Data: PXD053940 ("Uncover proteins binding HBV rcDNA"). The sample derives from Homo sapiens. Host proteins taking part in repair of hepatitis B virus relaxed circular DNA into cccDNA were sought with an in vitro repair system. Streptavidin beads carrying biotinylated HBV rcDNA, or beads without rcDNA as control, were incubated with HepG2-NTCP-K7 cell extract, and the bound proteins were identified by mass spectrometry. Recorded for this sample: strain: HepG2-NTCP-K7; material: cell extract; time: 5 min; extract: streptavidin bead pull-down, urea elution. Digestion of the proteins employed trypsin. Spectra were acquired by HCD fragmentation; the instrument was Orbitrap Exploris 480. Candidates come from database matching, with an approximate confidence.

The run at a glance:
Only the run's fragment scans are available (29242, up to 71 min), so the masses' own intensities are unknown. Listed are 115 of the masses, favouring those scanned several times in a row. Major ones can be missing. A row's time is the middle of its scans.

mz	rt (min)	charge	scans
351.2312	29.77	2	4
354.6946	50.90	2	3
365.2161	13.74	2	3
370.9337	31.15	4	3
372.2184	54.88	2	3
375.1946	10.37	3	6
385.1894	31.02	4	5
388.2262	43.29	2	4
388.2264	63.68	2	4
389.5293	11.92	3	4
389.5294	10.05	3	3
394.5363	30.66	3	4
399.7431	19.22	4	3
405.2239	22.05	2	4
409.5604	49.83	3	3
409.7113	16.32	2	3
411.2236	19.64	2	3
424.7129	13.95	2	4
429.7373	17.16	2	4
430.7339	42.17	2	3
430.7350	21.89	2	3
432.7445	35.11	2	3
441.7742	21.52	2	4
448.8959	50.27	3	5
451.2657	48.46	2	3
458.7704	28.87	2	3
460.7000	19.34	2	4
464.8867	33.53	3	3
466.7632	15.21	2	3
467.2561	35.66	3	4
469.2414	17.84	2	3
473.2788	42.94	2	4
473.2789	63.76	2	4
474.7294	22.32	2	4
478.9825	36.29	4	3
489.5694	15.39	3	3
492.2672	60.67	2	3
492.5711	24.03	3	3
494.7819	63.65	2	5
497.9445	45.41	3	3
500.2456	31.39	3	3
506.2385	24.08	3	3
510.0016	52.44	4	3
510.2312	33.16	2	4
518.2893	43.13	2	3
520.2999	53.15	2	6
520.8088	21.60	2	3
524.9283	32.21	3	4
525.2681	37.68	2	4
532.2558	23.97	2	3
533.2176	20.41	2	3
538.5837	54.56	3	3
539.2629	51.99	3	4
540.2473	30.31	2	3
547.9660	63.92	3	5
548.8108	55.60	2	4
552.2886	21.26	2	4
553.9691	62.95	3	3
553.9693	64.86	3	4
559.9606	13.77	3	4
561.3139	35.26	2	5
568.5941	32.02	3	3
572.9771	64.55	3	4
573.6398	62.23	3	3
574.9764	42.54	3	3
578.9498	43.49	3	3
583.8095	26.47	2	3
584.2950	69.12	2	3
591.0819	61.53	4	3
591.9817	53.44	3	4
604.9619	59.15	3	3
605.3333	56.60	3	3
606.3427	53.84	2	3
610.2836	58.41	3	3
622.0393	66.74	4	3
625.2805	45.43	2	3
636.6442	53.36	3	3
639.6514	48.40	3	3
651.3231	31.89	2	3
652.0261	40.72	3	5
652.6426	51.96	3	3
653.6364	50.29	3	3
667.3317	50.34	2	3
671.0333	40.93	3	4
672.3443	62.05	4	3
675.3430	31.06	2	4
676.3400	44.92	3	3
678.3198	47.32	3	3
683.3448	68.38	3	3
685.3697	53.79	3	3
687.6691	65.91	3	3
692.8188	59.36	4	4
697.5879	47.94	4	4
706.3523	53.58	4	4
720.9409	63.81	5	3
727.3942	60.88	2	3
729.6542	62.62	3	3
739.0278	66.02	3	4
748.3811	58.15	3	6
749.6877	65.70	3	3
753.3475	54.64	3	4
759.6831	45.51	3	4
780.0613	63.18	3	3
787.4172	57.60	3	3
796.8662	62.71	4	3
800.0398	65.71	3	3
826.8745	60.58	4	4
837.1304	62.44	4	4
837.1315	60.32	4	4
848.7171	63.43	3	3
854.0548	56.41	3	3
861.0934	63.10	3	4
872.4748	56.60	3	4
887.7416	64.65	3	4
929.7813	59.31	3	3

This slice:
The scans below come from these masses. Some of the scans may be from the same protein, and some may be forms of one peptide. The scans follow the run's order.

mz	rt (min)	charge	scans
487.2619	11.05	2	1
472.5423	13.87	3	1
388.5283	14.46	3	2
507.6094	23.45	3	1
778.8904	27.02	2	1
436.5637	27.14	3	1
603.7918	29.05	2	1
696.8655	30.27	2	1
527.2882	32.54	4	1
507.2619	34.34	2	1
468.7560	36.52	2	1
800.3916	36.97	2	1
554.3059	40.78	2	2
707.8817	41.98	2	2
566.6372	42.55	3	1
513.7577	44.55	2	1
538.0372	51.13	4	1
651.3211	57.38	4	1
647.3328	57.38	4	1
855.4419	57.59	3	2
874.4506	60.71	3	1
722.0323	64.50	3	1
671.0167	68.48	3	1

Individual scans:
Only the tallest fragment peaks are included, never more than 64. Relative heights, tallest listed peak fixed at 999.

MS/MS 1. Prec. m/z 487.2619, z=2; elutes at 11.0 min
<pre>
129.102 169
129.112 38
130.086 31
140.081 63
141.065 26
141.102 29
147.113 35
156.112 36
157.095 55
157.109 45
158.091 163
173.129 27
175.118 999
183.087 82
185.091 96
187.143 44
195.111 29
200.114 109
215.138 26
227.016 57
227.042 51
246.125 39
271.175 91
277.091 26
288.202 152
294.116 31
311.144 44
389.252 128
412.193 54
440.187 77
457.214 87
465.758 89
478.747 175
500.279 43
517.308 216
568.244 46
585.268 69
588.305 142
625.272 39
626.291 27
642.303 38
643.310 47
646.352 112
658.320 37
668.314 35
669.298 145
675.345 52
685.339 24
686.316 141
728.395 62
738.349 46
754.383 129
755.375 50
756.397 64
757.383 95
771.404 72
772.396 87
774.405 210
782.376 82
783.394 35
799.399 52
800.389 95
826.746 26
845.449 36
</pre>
Assigned peaks:
175.118	y(1)
288.202	y(2)
389.252	y(3)
517.308	y(4)
646.352	y(5)
774.405	y(6)
200.114	b(1)
457.214	b(3)
585.268	b(4)
686.316	b(5)
799.399	b(6)
157.109	y(1)-H2O
158.091	y(1)-NH3
271.175	y(2)-NH3
500.279	y(4)-NH3
756.397	y(6)-H2O
757.383	y(6)-NH3
311.144	b(2)-NH3
440.187	b(3)-NH3
568.244	b(4)-NH3
668.314	b(5)-H2O
669.298	b(5)-NH3
782.376	b(6)-NH3
771.404	a(6)
478.747	precursor-NH3(2+)
187.143	internal TL-CO
215.138	internal TL
129.112	imm(R)
Proposed peptide: [+43.0058]-RQEQTLR
Est. probability: 90%
Protein: Epiplakin (EPPK1, P58107)

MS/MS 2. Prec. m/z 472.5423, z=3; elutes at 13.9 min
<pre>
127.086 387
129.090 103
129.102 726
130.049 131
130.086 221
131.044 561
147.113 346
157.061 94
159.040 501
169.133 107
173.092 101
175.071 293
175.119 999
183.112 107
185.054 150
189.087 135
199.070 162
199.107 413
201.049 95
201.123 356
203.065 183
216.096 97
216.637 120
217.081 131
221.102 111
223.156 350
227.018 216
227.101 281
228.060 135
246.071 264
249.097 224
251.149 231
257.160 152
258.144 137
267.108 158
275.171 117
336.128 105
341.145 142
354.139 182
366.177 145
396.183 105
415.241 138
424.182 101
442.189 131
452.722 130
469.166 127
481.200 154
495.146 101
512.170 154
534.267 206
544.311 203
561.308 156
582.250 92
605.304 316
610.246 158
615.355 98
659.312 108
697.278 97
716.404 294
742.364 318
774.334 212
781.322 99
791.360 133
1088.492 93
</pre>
Assigned peaks:
175.119	y(1)
216.637	y(3)(2+)
561.308	y(4)
791.360	y(6)
396.183	y(6)(2+)
452.722	y(7)(2+)
159.040	b(1)
246.071	b(2)
512.170	b(4)
415.241	y(3)-NH3
659.312	y(5)-NH3
774.334	y(6)-NH3
228.060	b(2)-H2O
131.044	a(1)
336.128	internal SEH-H2O
354.139	internal SEH
366.177	internal HID
481.200	internal HIDD
Proposed peptide: [+43.0058]-DSEHIDDETRR
Est. probability: 90%
Protein: Epiplakin (EPPK1, P58107)

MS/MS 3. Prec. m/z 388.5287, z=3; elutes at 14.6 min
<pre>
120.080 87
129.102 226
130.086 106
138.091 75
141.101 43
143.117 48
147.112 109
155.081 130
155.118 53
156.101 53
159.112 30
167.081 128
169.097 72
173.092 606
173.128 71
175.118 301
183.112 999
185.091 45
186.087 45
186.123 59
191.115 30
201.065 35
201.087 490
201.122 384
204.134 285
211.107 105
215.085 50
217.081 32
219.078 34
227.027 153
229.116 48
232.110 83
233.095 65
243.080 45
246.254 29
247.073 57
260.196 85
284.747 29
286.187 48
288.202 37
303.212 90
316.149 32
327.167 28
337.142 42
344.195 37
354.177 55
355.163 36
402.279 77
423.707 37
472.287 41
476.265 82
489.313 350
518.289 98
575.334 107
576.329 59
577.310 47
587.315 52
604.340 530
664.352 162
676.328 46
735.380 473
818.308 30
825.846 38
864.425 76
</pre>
Assigned peaks:
175.118	y(1)
303.212	y(2)
402.279	y(3)
489.313	y(4)
604.340	y(5)
735.380	y(6)
864.425	y(7)
229.116	b(2)
286.187	y(2)-NH3
472.287	y(4)-NH3
587.315	y(5)-NH3
423.707	y(7)-H2O(2+)
211.107	b(2)-H2O
201.122	a(2)
Proposed peptide: EVAEMDSVKR
Est. probability: 99%
Protein: Epiplakin (EPPK1, P58107)

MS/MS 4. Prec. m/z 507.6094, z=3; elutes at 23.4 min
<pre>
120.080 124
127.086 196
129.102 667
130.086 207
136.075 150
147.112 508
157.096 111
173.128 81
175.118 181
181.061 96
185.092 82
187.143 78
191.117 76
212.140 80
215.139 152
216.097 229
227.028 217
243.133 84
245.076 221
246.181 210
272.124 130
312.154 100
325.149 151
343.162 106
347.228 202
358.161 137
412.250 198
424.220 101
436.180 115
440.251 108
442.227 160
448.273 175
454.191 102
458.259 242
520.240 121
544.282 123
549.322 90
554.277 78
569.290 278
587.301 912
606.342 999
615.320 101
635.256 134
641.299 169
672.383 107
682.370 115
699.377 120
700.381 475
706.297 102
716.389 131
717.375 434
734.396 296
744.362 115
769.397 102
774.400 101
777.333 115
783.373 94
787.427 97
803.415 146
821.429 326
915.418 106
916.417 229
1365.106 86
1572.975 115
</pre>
Assigned peaks:
147.112	y(1)
246.181	y(2)
347.228	y(3)
448.273	y(4)
549.322	y(5)
606.342	y(6)
734.396	y(7)
821.429	y(8)
458.259	b(4)
587.301	b(5)
700.381	b(6)
787.427	b(7)
129.102	y(1)-H2O
130.086	y(1)-NH3
716.389	y(7)-H2O
717.375	y(7)-NH3
803.415	y(8)-H2O
212.140	b(2)-H2O
440.251	b(4)-H2O
569.290	b(5)-H2O
682.370	b(6)-H2O
769.397	b(7)-H2O
187.143	internal TL-CO
215.139	internal TL
216.097	internal SQ
243.133	internal EL
245.076	internal DE
358.161	internal LDE
Proposed peptide: KTLDELSQGTTTVK
Est. probability: 99%
Protein: Epiplakin (EPPK1, P58107)

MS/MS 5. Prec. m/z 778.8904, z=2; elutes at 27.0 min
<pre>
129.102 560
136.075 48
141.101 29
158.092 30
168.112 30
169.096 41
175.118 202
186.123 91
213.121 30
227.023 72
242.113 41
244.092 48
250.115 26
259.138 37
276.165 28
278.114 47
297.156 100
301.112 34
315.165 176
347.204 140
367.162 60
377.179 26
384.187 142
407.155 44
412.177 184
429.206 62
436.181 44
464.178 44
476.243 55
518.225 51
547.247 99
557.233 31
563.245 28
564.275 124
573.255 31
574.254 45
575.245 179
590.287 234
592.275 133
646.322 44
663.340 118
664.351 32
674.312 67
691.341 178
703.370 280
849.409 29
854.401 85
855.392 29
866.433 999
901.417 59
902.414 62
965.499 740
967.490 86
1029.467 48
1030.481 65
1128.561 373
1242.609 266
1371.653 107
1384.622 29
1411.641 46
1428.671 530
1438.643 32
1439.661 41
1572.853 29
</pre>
Assigned peaks:
175.118	y(1)
276.165	y(2)
347.204	y(3)
476.243	y(4)
590.287	y(5)
703.370	y(6)
866.433	y(7)
965.499	y(8)
1128.561	y(9)
1242.609	y(10)
1371.653	y(11)
1428.671	y(12)
186.123	b(2)
315.165	b(3)
429.206	b(4)
592.275	b(5)
691.341	b(6)
854.401	b(7)
967.490	b(8)
158.092	y(1)-NH3
259.138	y(2)-NH3
573.255	y(5)-NH3
849.409	y(7)-NH3
1411.641	y(12)-NH3
168.112	b(2)-H2O
169.096	b(2)-NH3
297.156	b(3)-H2O
412.177	b(4)-NH3
574.254	b(5)-H2O
575.245	b(5)-NH3
674.312	b(6)-NH3
564.275	a(5)
663.340	a(6)
244.092	internal EN
250.115	internal NY-CO
278.114	internal NY
301.112	internal GEN
377.179	internal NYV
407.155	internal ENY
464.178	internal GENY
136.075	imm(Y)
Proposed peptide: KGENYVYINEATR
Est. probability: 99%
Protein: Epiplakin (EPPK1, P58107)

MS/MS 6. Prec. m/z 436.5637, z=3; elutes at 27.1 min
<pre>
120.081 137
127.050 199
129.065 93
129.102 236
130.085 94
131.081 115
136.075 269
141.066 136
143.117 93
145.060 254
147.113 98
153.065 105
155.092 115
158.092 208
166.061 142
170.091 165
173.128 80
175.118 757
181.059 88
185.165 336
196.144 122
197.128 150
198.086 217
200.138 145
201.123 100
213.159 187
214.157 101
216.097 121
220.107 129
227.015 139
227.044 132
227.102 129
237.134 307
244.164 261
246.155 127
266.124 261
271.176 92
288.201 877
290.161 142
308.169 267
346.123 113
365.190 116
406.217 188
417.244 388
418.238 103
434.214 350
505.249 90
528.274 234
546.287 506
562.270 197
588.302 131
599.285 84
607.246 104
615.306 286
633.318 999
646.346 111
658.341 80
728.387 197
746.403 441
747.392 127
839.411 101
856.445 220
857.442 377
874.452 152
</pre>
Assigned peaks: none
Proposed peptide: unidentified

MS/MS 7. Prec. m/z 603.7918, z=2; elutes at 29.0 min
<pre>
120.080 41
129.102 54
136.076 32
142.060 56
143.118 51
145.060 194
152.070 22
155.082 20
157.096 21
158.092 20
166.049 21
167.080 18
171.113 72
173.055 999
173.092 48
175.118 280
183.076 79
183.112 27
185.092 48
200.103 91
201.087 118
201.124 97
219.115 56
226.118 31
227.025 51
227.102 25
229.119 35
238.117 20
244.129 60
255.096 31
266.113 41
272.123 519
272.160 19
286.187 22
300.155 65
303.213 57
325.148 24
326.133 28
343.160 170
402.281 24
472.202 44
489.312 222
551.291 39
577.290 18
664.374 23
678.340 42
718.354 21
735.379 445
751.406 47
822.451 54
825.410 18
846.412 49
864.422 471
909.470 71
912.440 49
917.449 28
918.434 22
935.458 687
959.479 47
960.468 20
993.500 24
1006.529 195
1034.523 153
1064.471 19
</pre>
Compared with scan 3, the neutral mass is about 43.00 Da heavier. The peaks in common include that scan's y(1), y(2), y(3), y(4), y(6) and y(7). Shifted by that mass: that scan's b(2) to 272.123.
Assigned peaks:
175.118	y(1)
303.213	y(2)
402.281	y(3)
489.312	y(4)
735.379	y(6)
864.422	y(7)
935.458	y(8)
1034.523	y(9)
173.055	b(1)
272.123	b(2)
343.160	b(3)
472.202	b(4)
158.092	y(1)-NH3
286.187	y(2)-NH3
718.354	y(6)-NH3
846.412	y(7)-H2O
917.449	y(8)-H2O
918.434	y(8)-NH3
325.148	b(3)-H2O
145.060	a(1)
244.129	a(2)
143.118	internal VA-CO
171.113	internal VA
173.092	internal AE-CO
183.076	internal AE-H2O
201.087	internal AE
300.155	internal VAE
Proposed peptide: [+43.0058]-EVAEMDSVKR
Est. probability: 90%
Protein: Epiplakin (EPPK1, P58107)

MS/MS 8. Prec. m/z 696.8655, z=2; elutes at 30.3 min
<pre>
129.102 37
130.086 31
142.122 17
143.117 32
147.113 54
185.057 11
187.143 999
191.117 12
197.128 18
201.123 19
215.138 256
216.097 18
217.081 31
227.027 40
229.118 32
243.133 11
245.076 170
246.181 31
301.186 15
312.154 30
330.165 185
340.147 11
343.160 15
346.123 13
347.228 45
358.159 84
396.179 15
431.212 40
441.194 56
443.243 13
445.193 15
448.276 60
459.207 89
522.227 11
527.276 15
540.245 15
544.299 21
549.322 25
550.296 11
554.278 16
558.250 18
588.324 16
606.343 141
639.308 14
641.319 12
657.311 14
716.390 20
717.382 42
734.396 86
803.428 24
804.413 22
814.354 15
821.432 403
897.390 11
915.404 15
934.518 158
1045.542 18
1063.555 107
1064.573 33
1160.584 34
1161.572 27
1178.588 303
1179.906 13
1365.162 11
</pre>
Compared with scan 4, this peptide measures about 128.09 Da lighter. The peaks in common include that scan's y(1), y(2), y(3), y(4), y(5), y(6), y(7) and y(8). Shifted by that mass: scan 4's b(4) to 330.165 (b(3) here), b(5) to 459.207 (b(4) here).
Assigned peaks:
147.113	y(1)
246.181	y(2)
347.228	y(3)
448.276	y(4)
549.322	y(5)
606.343	y(6)
734.396	y(7)
821.432	y(8)
934.518	y(9)
1063.555	y(10)
1178.588	y(11)
215.138	b(2)
330.165	b(3)
459.207	b(4)
129.102	y(1)-H2O
130.086	y(1)-NH3
716.390	y(7)-H2O
717.382	y(7)-NH3
803.428	y(8)-H2O
804.413	y(8)-NH3
1045.542	y(10)-H2O
1160.584	y(11)-H2O
1161.572	y(11)-NH3
197.128	b(2)-H2O
312.154	b(3)-H2O
441.194	b(4)-H2O
554.278	b(5)-H2O
641.319	b(6)-H2O
187.143	a(2)
431.212	a(4)
201.123	internal LS
216.097	internal SQ
217.081	internal DE-CO
229.118	internal LD
243.133	internal EL
245.076	internal DE
340.147	internal LDE-H2O
358.159	internal LDE
445.193	internal DELS
Proposed peptide: TLDELSQGTTTVK
Est. probability: 99%
Protein: Epiplakin (EPPK1, P58107)

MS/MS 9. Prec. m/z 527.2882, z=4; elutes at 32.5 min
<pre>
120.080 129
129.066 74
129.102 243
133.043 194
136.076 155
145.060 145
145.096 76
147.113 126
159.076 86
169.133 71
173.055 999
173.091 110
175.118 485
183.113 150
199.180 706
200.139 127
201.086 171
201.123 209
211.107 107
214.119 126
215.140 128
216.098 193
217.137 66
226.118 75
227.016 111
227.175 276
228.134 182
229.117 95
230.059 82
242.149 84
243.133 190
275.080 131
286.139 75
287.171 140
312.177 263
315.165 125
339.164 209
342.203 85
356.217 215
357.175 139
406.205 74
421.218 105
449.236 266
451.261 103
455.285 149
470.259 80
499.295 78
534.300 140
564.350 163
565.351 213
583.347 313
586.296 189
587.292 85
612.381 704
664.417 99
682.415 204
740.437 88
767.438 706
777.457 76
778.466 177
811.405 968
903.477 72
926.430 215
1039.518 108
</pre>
Assigned peaks:
175.118	y(1)
312.177	y(2)
449.236	y(3)
586.296	y(4)
811.405	y(6)
406.205	y(6)(2+)
926.430	y(7)
1039.518	y(8)
227.175	b(2)
356.217	b(3)
455.285	b(4)
583.347	b(5)
682.415	b(6)
199.180	a(2)
214.119	internal GGV
216.098	internal TGG
315.165	internal TGGV
339.164	internal EVQ-H2O
342.203	internal LEV
357.175	internal EVQ
470.259	internal LEVQ
Proposed peptide: LLEVQVATGGVIDPQHHHR
Est. probability: 90%
Protein: Epiplakin (EPPK1, P58107)

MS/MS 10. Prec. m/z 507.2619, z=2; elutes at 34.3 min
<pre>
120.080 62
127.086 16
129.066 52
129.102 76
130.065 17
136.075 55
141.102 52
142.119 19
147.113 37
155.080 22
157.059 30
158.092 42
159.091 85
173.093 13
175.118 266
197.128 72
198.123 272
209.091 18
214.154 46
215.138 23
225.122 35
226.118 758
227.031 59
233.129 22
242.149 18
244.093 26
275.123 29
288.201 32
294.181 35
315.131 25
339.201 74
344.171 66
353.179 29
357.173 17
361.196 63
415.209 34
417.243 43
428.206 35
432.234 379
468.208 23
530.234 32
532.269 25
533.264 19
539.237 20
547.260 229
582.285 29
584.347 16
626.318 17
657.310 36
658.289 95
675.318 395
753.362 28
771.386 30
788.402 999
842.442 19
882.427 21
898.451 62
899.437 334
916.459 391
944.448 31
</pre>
Assigned peaks:
175.118	y(1)
361.196	y(2)
432.234	y(3)
547.260	y(4)
675.318	y(5)
788.402	y(6)
916.459	y(7)
226.118	b(2)
339.201	b(3)
582.285	b(5)
158.092	y(1)-NH3
344.171	y(2)-NH3
415.209	y(3)-NH3
530.234	y(4)-NH3
657.310	y(5)-H2O
658.289	y(5)-NH3
898.451	y(7)-H2O
899.437	y(7)-NH3
209.091	b(2)-NH3
198.123	a(2)
214.154	internal QL-CO
242.149	internal QL
244.093	internal QD
315.131	internal QDA
357.173	internal LQD
159.091	imm(W)
Proposed peptide: PQLQDAWR
Est. probability: 99%
Protein: Epiplakin (EPPK1, P58107)

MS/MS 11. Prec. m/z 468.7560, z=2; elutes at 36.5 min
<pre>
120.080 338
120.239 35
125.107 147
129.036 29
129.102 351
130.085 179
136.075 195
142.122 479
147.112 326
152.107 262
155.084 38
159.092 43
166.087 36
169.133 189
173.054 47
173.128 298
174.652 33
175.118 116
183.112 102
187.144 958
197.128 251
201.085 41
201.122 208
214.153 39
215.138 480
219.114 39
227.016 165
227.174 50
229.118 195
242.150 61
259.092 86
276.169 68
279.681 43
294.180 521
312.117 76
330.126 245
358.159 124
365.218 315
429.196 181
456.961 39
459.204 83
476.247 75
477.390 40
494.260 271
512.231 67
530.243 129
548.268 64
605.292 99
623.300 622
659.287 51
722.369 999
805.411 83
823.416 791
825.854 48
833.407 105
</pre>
Assigned peaks:
147.112	y(1)
294.180	y(2)
365.218	y(3)
494.260	y(4)
623.300	y(5)
722.369	y(6)
823.416	y(7)
215.138	b(2)
129.102	y(1)-H2O
130.085	y(1)-NH3
276.169	y(2)-H2O
476.247	y(4)-H2O
605.292	y(5)-H2O
805.411	y(7)-H2O
197.128	b(2)-H2O
187.144	a(2)
173.128	internal TV-CO
183.112	internal TV-H2O
201.085	internal EA
201.122	internal TV
229.118	internal VE
259.092	internal EE
312.117	internal EEA-H2O
330.126	internal EEA
358.159	internal VEE
429.196	internal VEEA
459.204	internal TVEE
120.080	imm(F)
Proposed peptide: LTVEEAFK
Est. probability: 99%
Protein: Epiplakin (EPPK1, P58107)

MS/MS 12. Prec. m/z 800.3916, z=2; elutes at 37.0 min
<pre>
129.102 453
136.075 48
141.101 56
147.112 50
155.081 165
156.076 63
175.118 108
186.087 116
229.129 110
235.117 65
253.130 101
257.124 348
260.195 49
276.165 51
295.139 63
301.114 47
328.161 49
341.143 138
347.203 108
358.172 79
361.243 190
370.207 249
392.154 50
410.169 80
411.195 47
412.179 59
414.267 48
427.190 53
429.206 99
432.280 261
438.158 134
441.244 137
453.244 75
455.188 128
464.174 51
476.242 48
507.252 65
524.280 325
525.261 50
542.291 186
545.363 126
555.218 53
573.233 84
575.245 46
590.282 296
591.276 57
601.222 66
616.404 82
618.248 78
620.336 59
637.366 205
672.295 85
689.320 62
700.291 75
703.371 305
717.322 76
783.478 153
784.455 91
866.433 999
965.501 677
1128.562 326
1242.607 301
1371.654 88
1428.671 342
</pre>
Compared with scan 5, this peptide measures about 43.00 Da heavier. Recurring here: scan 5's y(5), y(6), y(7), y(8), y(9), y(10), y(11) and y(12). Moved by the same mass: scan 5's b(2) to 229.129, b(3) to 358.172.
Assigned peaks:
175.118	y(1)
276.165	y(2)
347.203	y(3)
476.242	y(4)
590.282	y(5)
703.371	y(6)
866.433	y(7)
965.501	y(8)
1128.562	y(9)
1242.607	y(10)
1371.654	y(11)
1428.671	y(12)
229.129	b(2)
358.172	b(3)
341.143	b(3)-NH3
455.188	b(4)-NH3
618.248	b(5)-NH3
717.322	b(6)-NH3
301.114	internal GEN
464.174	internal GENY
136.075	imm(Y)
Proposed peptide: [+43.0058]-KGENYVYINEATR
Est. probability: 75%
Lower-ranked matches: K[+43.0058]GENYVYINEATR 15%
Protein: Epiplakin (EPPK1, P58107)

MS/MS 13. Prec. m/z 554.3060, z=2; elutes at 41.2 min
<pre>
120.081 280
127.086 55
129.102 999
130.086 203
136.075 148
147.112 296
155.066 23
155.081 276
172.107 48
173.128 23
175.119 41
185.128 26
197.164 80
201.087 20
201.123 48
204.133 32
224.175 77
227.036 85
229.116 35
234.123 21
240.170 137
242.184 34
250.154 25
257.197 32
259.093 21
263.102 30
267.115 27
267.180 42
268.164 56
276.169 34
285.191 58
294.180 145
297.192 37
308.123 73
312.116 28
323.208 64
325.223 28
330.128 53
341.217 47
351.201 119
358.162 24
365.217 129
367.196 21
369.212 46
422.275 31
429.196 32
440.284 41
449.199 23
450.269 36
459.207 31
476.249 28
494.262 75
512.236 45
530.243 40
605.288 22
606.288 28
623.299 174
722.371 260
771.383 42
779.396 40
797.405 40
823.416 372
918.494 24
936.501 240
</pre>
Against scan 11, the neutral mass is about 171.10 Da heavier. Shared peaks include scan 11's y(1), y(2), y(3), y(4), y(5), y(6) and y(7).
Assigned peaks:
147.112	y(1)
294.180	y(2)
365.217	y(3)
494.262	y(4)
623.299	y(5)
722.371	y(6)
823.416	y(7)
936.501	y(8)
172.107	b(1)
285.191	b(2)
129.102	y(1)-H2O
130.086	y(1)-NH3
276.169	y(2)-H2O
476.249	y(4)-H2O
605.288	y(5)-H2O
918.494	y(8)-H2O
267.180	b(2)-H2O
268.164	b(2)-NH3
369.212	b(3)-NH3
797.405	b(7)-NH3
257.197	a(2)
173.128	internal TV-CO
201.087	internal EA
201.123	internal TV
229.116	internal VE
259.093	internal EE
312.116	internal EEA-H2O
330.128	internal EEA
358.162	internal VEE
429.196	internal VEEA
459.207	internal TVEE
120.081	imm(F)
Proposed peptide: [+43.0058]-KLTVEEAFK
Est. probability: 90%
Protein: Epiplakin (EPPK1, P58107)

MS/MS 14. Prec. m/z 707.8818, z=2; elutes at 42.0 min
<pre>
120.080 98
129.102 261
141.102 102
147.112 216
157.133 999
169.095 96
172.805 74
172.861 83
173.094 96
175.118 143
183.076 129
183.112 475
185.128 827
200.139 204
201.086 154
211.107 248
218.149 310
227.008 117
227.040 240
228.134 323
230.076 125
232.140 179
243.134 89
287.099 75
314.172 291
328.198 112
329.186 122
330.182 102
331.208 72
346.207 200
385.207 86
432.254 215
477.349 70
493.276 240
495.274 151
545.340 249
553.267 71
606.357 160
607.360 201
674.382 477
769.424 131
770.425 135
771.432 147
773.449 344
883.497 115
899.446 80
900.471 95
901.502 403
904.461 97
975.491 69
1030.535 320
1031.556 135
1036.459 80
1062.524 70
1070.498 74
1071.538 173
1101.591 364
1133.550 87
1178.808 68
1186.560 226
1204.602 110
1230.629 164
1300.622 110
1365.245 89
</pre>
Assigned peaks:
175.118	y(1)
232.140	y(2)
331.208	y(3)
432.254	y(4)
545.340	y(5)
674.382	y(6)
773.449	y(7)
901.502	y(8)
1101.591	y(10)
1230.629	y(11)
185.128	b(2)
314.172	b(3)
385.207	b(4)
883.497	y(8)-H2O
157.133	a(2)
183.076	internal EA-H2O
201.086	internal EA
243.134	internal LE
Proposed peptide: ALEAEQVEITVGR
Est. probability: 99%
Protein: Epiplakin (EPPK1, P58107)
Likely interfering peptide: LNDGNEYLFQAK/2 at m/z 706.35, with y(1) 147.112, y(2) 218.149, b(2) 228.134, y(3) 346.207, y(4) 493.276, y(5) 606.357, y(6) 769.424

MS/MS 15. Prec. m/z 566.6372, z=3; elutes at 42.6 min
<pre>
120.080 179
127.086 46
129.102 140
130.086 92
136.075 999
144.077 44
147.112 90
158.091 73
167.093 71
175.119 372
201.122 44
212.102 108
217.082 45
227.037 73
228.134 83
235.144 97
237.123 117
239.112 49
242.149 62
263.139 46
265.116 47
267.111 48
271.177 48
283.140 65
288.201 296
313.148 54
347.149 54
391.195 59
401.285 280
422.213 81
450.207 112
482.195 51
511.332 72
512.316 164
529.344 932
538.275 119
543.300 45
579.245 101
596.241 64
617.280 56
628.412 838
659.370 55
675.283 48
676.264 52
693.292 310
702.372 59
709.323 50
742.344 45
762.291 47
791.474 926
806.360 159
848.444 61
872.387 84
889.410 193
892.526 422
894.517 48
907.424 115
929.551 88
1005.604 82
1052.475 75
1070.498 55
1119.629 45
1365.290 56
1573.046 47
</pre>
Assigned peaks:
175.119	y(1)
288.201	y(2)
401.285	y(3)
529.344	y(4)
628.412	y(5)
791.474	y(6)
892.526	y(7)
1005.604	y(8)
212.102	b(2)
313.148	b(3)
450.207	b(4)
579.245	b(5)
693.292	b(6)
347.149	b(6)(2+)
907.424	b(8)
158.091	y(1)-NH3
271.177	y(2)-NH3
511.332	y(4)-H2O
512.316	y(4)-NH3
675.283	b(6)-H2O
676.264	b(6)-NH3
889.410	b(8)-H2O
1052.475	b(9)-H2O
422.213	a(4)
228.134	internal NL
235.144	internal YV-CO
237.123	internal TY-CO
239.112	internal TH
242.149	internal QL
263.139	internal YV
265.116	internal TY
391.195	internal YVQ
482.195	internal NTHE
136.075	imm(Y)
Proposed peptide: PNTHENLTYVQLLR
Est. probability: 99%
Protein: Epiplakin (EPPK1, P58107)

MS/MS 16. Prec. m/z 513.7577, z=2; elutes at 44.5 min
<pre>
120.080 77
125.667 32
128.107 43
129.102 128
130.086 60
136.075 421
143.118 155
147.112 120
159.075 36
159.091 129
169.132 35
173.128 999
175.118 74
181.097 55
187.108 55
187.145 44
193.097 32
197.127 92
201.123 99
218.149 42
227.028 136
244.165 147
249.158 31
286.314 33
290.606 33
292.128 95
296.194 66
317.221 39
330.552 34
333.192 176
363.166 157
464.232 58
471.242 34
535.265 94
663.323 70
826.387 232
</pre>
Assigned peaks:
147.112	y(1)
333.192	y(2)
464.232	y(3)
535.265	y(4)
663.323	y(5)
826.387	y(6)
201.123	b(2)
129.102	y(1)-H2O
130.086	y(1)-NH3
173.128	a(2)
292.128	internal YQ
363.166	internal YQA
136.075	imm(Y)
159.091	imm(W)
Proposed peptide: SIYQAMWK
Est. probability: 99%
Protein: Epiplakin (EPPK1, P58107)

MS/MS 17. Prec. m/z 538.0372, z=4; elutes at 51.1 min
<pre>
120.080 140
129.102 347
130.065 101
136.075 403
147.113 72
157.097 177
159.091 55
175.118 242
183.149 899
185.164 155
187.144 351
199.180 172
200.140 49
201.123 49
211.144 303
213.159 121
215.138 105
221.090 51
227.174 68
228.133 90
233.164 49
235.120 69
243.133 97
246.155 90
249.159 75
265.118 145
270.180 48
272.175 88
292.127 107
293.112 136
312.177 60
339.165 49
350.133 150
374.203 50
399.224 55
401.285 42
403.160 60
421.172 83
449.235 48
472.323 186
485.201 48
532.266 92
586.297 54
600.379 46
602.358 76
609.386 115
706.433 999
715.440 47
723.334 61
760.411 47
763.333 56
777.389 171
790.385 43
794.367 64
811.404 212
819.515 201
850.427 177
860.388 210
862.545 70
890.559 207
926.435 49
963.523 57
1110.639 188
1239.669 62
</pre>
Relative to scan 9, this peptide measures about 43.00 Da heavier. The peaks in common include scan 9's y(1), y(2), y(3), y(4), y(6) and y(7).
Assigned peaks:
175.118	y(1)
312.177	y(2)
449.235	y(3)
586.297	y(4)
811.404	y(6)
926.435	y(7)
157.097	b(1)
270.180	b(2)
399.224	b(3)
129.102	a(1)
Proposed peptide: [+43.0058]-LLEVQVATGGVIDPQHHHR
Est. probability: 75%
Protein: Epiplakin (EPPK1, P58107), if the peptide is right

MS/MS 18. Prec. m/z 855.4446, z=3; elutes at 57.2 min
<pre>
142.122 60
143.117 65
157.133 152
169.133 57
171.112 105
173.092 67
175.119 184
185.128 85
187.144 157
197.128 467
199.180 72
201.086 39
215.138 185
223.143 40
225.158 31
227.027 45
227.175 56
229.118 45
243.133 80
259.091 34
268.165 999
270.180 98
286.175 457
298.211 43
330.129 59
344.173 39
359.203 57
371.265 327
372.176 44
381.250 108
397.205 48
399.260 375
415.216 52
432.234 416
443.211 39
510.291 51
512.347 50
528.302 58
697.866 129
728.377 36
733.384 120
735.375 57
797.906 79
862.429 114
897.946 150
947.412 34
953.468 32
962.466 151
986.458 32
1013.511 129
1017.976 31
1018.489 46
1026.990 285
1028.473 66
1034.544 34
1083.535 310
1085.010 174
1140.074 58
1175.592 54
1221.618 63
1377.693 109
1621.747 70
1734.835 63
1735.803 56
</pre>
Assigned peaks:
175.119	y(1)
432.234	y(3)
1013.511	y(8)
697.866	y(12)(2+)
733.384	y(13)(2+)
797.906	y(14)(2+)
862.429	y(15)(2+)
897.946	y(16)(2+)
962.466	y(17)(2+)
1026.990	y(18)(2+)
1083.535	y(19)(2+)
1140.074	y(20)(2+)
1175.592	y(21)(2+)
215.138	b(2)
286.175	b(3)
399.260	b(4)
512.347	b(5)
344.173	y(2)-NH3
953.468	y(17)-H2O(2+)
1017.976	y(18)-H2O(2+)
197.128	b(2)-H2O
268.165	b(3)-H2O
381.250	b(4)-H2O
1377.693	b(14)-H2O
187.144	a(2)
371.265	a(4)
157.133	internal AI-CO
173.092	internal TA
185.128	internal AI
199.180	internal II-CO
201.086	internal EA
227.175	internal II
243.133	internal IE
259.091	internal EE
298.211	internal AII
330.129	internal EEA
372.176	internal IEE
443.211	internal IEEA
Proposed peptide: LTAIIEEAEEAPGARPQLQDAWR
Est. probability: 99%
Protein: Epiplakin (EPPK1, P58107)

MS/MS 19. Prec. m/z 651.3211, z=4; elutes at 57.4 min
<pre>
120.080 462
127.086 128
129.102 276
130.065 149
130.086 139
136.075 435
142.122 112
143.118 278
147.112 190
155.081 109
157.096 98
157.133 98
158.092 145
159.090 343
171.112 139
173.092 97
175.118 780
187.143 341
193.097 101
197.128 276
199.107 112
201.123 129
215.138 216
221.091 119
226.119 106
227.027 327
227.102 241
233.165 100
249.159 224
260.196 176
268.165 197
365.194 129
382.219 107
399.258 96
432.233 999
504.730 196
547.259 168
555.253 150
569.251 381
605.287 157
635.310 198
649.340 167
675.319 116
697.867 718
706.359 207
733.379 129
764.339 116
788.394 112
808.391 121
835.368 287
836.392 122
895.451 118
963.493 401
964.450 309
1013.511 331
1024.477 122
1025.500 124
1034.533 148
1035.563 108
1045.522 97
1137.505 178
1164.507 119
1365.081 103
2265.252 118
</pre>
Compared with scan 18, this peptide measures about 37.94 Da heavier. Recurring here: scan 18's b(2), b(4), y(1), y(3), y(8), y(12)(2+) and y(13)(2+).
Assigned peaks:
175.118	y(1)
432.233	y(3)
547.259	y(4)
675.319	y(5)
788.394	y(6)
1013.511	y(8)
649.340	y(11)(2+)
697.867	y(12)(2+)
733.379	y(13)(2+)
215.138	b(2)
399.258	b(4)
1137.505	b(10)
158.092	y(1)-NH3
197.128	b(2)-H2O
268.165	b(3)-H2O
187.143	a(2)
226.119	internal APG
382.219	internal RPQ
159.090	imm(W)
Proposed peptide: LTAIIEEAEEAPGARPQLQDAWR with a potassium ion in place of a proton (+37.956 Da) (unlocalised)
Est. probability: 90%
Protein: Epiplakin (EPPK1, P58107)

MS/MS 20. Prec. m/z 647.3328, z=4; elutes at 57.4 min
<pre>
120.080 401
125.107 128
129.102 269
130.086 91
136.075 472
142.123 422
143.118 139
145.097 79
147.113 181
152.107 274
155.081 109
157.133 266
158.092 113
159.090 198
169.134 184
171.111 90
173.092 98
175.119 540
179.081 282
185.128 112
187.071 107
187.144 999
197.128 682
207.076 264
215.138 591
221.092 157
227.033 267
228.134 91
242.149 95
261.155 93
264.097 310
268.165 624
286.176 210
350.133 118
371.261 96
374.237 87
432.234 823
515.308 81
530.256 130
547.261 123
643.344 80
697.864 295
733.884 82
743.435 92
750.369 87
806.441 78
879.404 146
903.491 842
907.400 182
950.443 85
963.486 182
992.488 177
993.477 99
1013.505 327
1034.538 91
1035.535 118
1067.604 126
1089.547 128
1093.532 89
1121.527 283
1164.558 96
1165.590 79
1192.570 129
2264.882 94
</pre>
Assigned peaks:
175.119	y(1)
432.234	y(3)
547.261	y(4)
1013.505	y(8)
697.864	y(12)(2+)
215.138	b(2)
286.176	b(3)
992.488	b(9)
1121.527	b(10)
1192.570	b(11)
158.092	y(1)-NH3
197.128	b(2)-H2O
268.165	b(3)-H2O
187.144	a(2)
1093.532	a(10)
145.097	internal TA-CO
155.081	internal PG
157.133	internal AI-CO
173.092	internal TA
185.128	internal AI
187.071	internal DA
242.149	internal QL
159.090	imm(W)
Proposed peptide: LTAIIEEAEEAPGARPQLQDAWR with a sodium ion in place of a proton (+21.982 Da) (unlocalised)
Est. probability: 40%
Protein: Epiplakin (EPPK1, P58107), if the peptide is right

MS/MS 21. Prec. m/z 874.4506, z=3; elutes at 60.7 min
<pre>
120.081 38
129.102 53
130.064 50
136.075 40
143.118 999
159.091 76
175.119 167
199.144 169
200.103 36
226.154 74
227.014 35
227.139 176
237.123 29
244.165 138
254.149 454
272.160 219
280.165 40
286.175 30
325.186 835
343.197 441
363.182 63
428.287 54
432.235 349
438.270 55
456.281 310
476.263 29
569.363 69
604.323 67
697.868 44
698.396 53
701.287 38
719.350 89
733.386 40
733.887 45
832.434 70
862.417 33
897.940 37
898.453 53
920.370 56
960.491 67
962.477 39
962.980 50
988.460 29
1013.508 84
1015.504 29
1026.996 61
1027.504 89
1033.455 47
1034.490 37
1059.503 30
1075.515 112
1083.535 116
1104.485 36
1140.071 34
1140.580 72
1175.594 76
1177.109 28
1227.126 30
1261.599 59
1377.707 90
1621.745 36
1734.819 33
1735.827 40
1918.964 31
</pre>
Against scan 18, this peptide measures about 57.02 Da heavier. The peaks in common include scan 18's y(13)(2+), y(15)(2+), y(16)(2+), y(17)(2+), y(18)(2+), y(19)(2+), y(20)(2+) and y(21)(2+). Moved by the same mass: scan 18's b(2) to 272.160, b(3) to 343.197, b(4) to 456.281, b(5) to 569.363.
Assigned peaks:
175.119	y(1)
432.235	y(3)
1013.508	y(8)
697.868	y(12)(2+)
733.386	y(13)(2+)
862.417	y(15)(2+)
897.940	y(16)(2+)
962.477	y(17)(2+)
1026.996	y(18)(2+)
1083.535	y(19)(2+)
1140.071	y(20)(2+)
1175.594	y(21)(2+)
272.160	b(2)
343.197	b(3)
456.281	b(4)
569.363	b(5)
698.396	b(6)
898.453	y(7)-H2O
1377.707	y(12)-NH3
254.149	b(2)-H2O
325.186	b(3)-H2O
438.270	b(4)-H2O
143.118	a(1)
244.165	a(2)
428.287	a(4)
286.175	internal TAI
159.091	imm(W)
733.887	y(13)(2+) 13C
962.980	y(17)(2+) 13C
1027.504	y(18)(2+) 13C
1140.580	y(20)(2+) 13C
Proposed peptide: [+57.0215]-LTAIIEEAEEAPGARPQLQDAWR
Est. probability: 75%
Protein: Epiplakin (EPPK1, P58107), if the peptide is right

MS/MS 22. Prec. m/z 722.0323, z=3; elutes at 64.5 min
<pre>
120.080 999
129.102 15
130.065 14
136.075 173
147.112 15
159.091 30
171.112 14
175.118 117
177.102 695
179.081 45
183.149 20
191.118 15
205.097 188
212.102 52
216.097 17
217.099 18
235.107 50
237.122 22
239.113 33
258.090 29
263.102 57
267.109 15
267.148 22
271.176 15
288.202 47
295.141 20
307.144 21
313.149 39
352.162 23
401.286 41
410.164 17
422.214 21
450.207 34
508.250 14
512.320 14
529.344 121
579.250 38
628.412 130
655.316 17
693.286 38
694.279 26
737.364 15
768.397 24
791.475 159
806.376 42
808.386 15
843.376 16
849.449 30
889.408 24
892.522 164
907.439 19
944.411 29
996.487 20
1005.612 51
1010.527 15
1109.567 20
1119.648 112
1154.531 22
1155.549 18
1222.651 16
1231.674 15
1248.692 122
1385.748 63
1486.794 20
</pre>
Compared with scan 15, the neutral mass is about 466.19 Da heavier. Recurring here: that scan's y(1), y(2), y(3), y(4), y(5), y(6), y(7) and y(8).
Assigned peaks:
175.118	y(1)
288.202	y(2)
401.286	y(3)
529.344	y(4)
628.412	y(5)
791.475	y(6)
892.522	y(7)
1005.612	y(8)
1119.648	y(9)
1248.692	y(10)
1385.748	y(11)
1486.794	y(12)
849.449	y(14)(2+)
205.097	b(2)
352.162	b(3)
271.176	y(2)-NH3
512.320	y(4)-NH3
1231.674	y(10)-NH3
177.102	a(2)
212.102	internal PN
216.097	internal NT
235.107	internal FD-CO
239.113	internal TH
263.102	internal FD
267.109	internal HE
267.148	internal FF-CO
295.141	internal FF
313.149	internal PNT
450.207	internal PNTH
579.250	internal PNTHE
120.080	imm(F)
136.075	imm(Y)
Proposed peptide: GFFDPNTHENLTYVQLLR
Est. probability: 99%
Protein: Epiplakin (EPPK1, P58107)

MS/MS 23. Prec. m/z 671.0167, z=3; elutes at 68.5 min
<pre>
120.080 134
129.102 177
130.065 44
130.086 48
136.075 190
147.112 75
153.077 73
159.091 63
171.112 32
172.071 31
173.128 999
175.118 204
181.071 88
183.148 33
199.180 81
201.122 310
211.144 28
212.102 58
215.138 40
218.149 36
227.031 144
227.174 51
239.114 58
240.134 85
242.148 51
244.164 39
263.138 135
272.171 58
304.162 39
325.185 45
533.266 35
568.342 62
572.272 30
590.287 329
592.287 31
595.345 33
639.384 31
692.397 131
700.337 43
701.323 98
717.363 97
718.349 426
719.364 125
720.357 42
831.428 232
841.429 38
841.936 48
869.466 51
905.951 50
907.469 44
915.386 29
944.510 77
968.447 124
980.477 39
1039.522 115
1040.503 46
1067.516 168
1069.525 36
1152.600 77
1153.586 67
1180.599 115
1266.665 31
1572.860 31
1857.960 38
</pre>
Assigned peaks:
175.118	y(1)
304.162	y(2)
533.266	y(4)
590.287	y(5)
718.349	y(6)
831.428	y(7)
944.510	y(8)
905.951	y(17)(2+)
201.122	b(2)
968.447	b(10)
1067.516	b(11)
1180.599	b(12)
572.272	y(5)-H2O
700.337	y(6)-H2O
701.323	y(6)-NH3
173.128	a(2)
1152.600	a(12)
172.071	internal GN
199.180	internal LI-CO
227.174	internal LI
242.148	internal IQ
120.080	imm(F)
Proposed peptide: SLEGGNFIAGVLIQGTQER plus a sodium ion in place of a proton (+21.982 Da), site not determined
Est. probability: 90%
Protein: Epiplakin (EPPK1, P58107)

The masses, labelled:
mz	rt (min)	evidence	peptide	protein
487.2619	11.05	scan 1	[+43.0058]-RQEQTLR	EPPK1
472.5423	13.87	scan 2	[+43.0058]-DSEHIDDETRR	EPPK1
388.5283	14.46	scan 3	EVAEMDSVKR	EPPK1
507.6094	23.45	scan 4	KTLDELSQGTTTVK	EPPK1
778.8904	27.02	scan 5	KGENYVYINEATR	EPPK1
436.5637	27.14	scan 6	unknown	-
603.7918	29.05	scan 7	[+43.0058]-EVAEMDSVKR	EPPK1
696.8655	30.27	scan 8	TLDELSQGTTTVK	EPPK1
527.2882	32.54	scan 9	LLEVQVATGGVIDPQHHHR	EPPK1
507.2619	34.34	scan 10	PQLQDAWR	EPPK1
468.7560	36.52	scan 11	LTVEEAFK	EPPK1
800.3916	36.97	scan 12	[+43.0058]-KGENYVYINEATR (site uncertain)	EPPK1
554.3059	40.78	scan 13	[+43.0058]-KLTVEEAFK	EPPK1
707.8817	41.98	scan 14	ALEAEQVEITVGR	EPPK1
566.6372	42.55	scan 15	PNTHENLTYVQLLR	EPPK1
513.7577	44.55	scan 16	SIYQAMWK	EPPK1
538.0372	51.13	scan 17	[+43.0058]-LLEVQVATGGVIDPQHHHR (uncertain)	EPPK1, if the peptide is right
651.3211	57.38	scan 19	LTAIIEEAEEAPGARPQLQDAWR and a potassium ion in place of a proton (+37.956 Da), position not fixed by the fragments	EPPK1
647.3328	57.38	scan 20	LTAIIEEAEEAPGARPQLQDAWR with a sodium ion in place of a proton (+21.982 Da) (unlocalised) (only a guess)	EPPK1, if the peptide is right
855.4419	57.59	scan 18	LTAIIEEAEEAPGARPQLQDAWR	EPPK1
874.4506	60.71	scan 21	[+57.0215]-LTAIIEEAEEAPGARPQLQDAWR (uncertain)	EPPK1, if the peptide is right
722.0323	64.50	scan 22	GFFDPNTHENLTYVQLLR	EPPK1
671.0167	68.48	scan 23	SLEGGNFIAGVLIQGTQER, carrying a sodium ion in place of a proton (+21.982 Da) at an undetermined site	EPPK1

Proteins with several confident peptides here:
- Scans 1, 2, 3, 4, 5, 7, 8, 9, 10, 11, 12, 13, 14, 15, 16, 18, 19, 22 and 23: 16 peptides of Epiplakin (EPPK1, P58107). These scans cover residues 1542-1584, 1622-1630, 1762-1774, 2006-2024, 2091-2114, 2244-2251, 2385-2402, 2571-2593 and 2635-2641 of its 5088 residues. Scans 17, 20 and 21 may belong here too.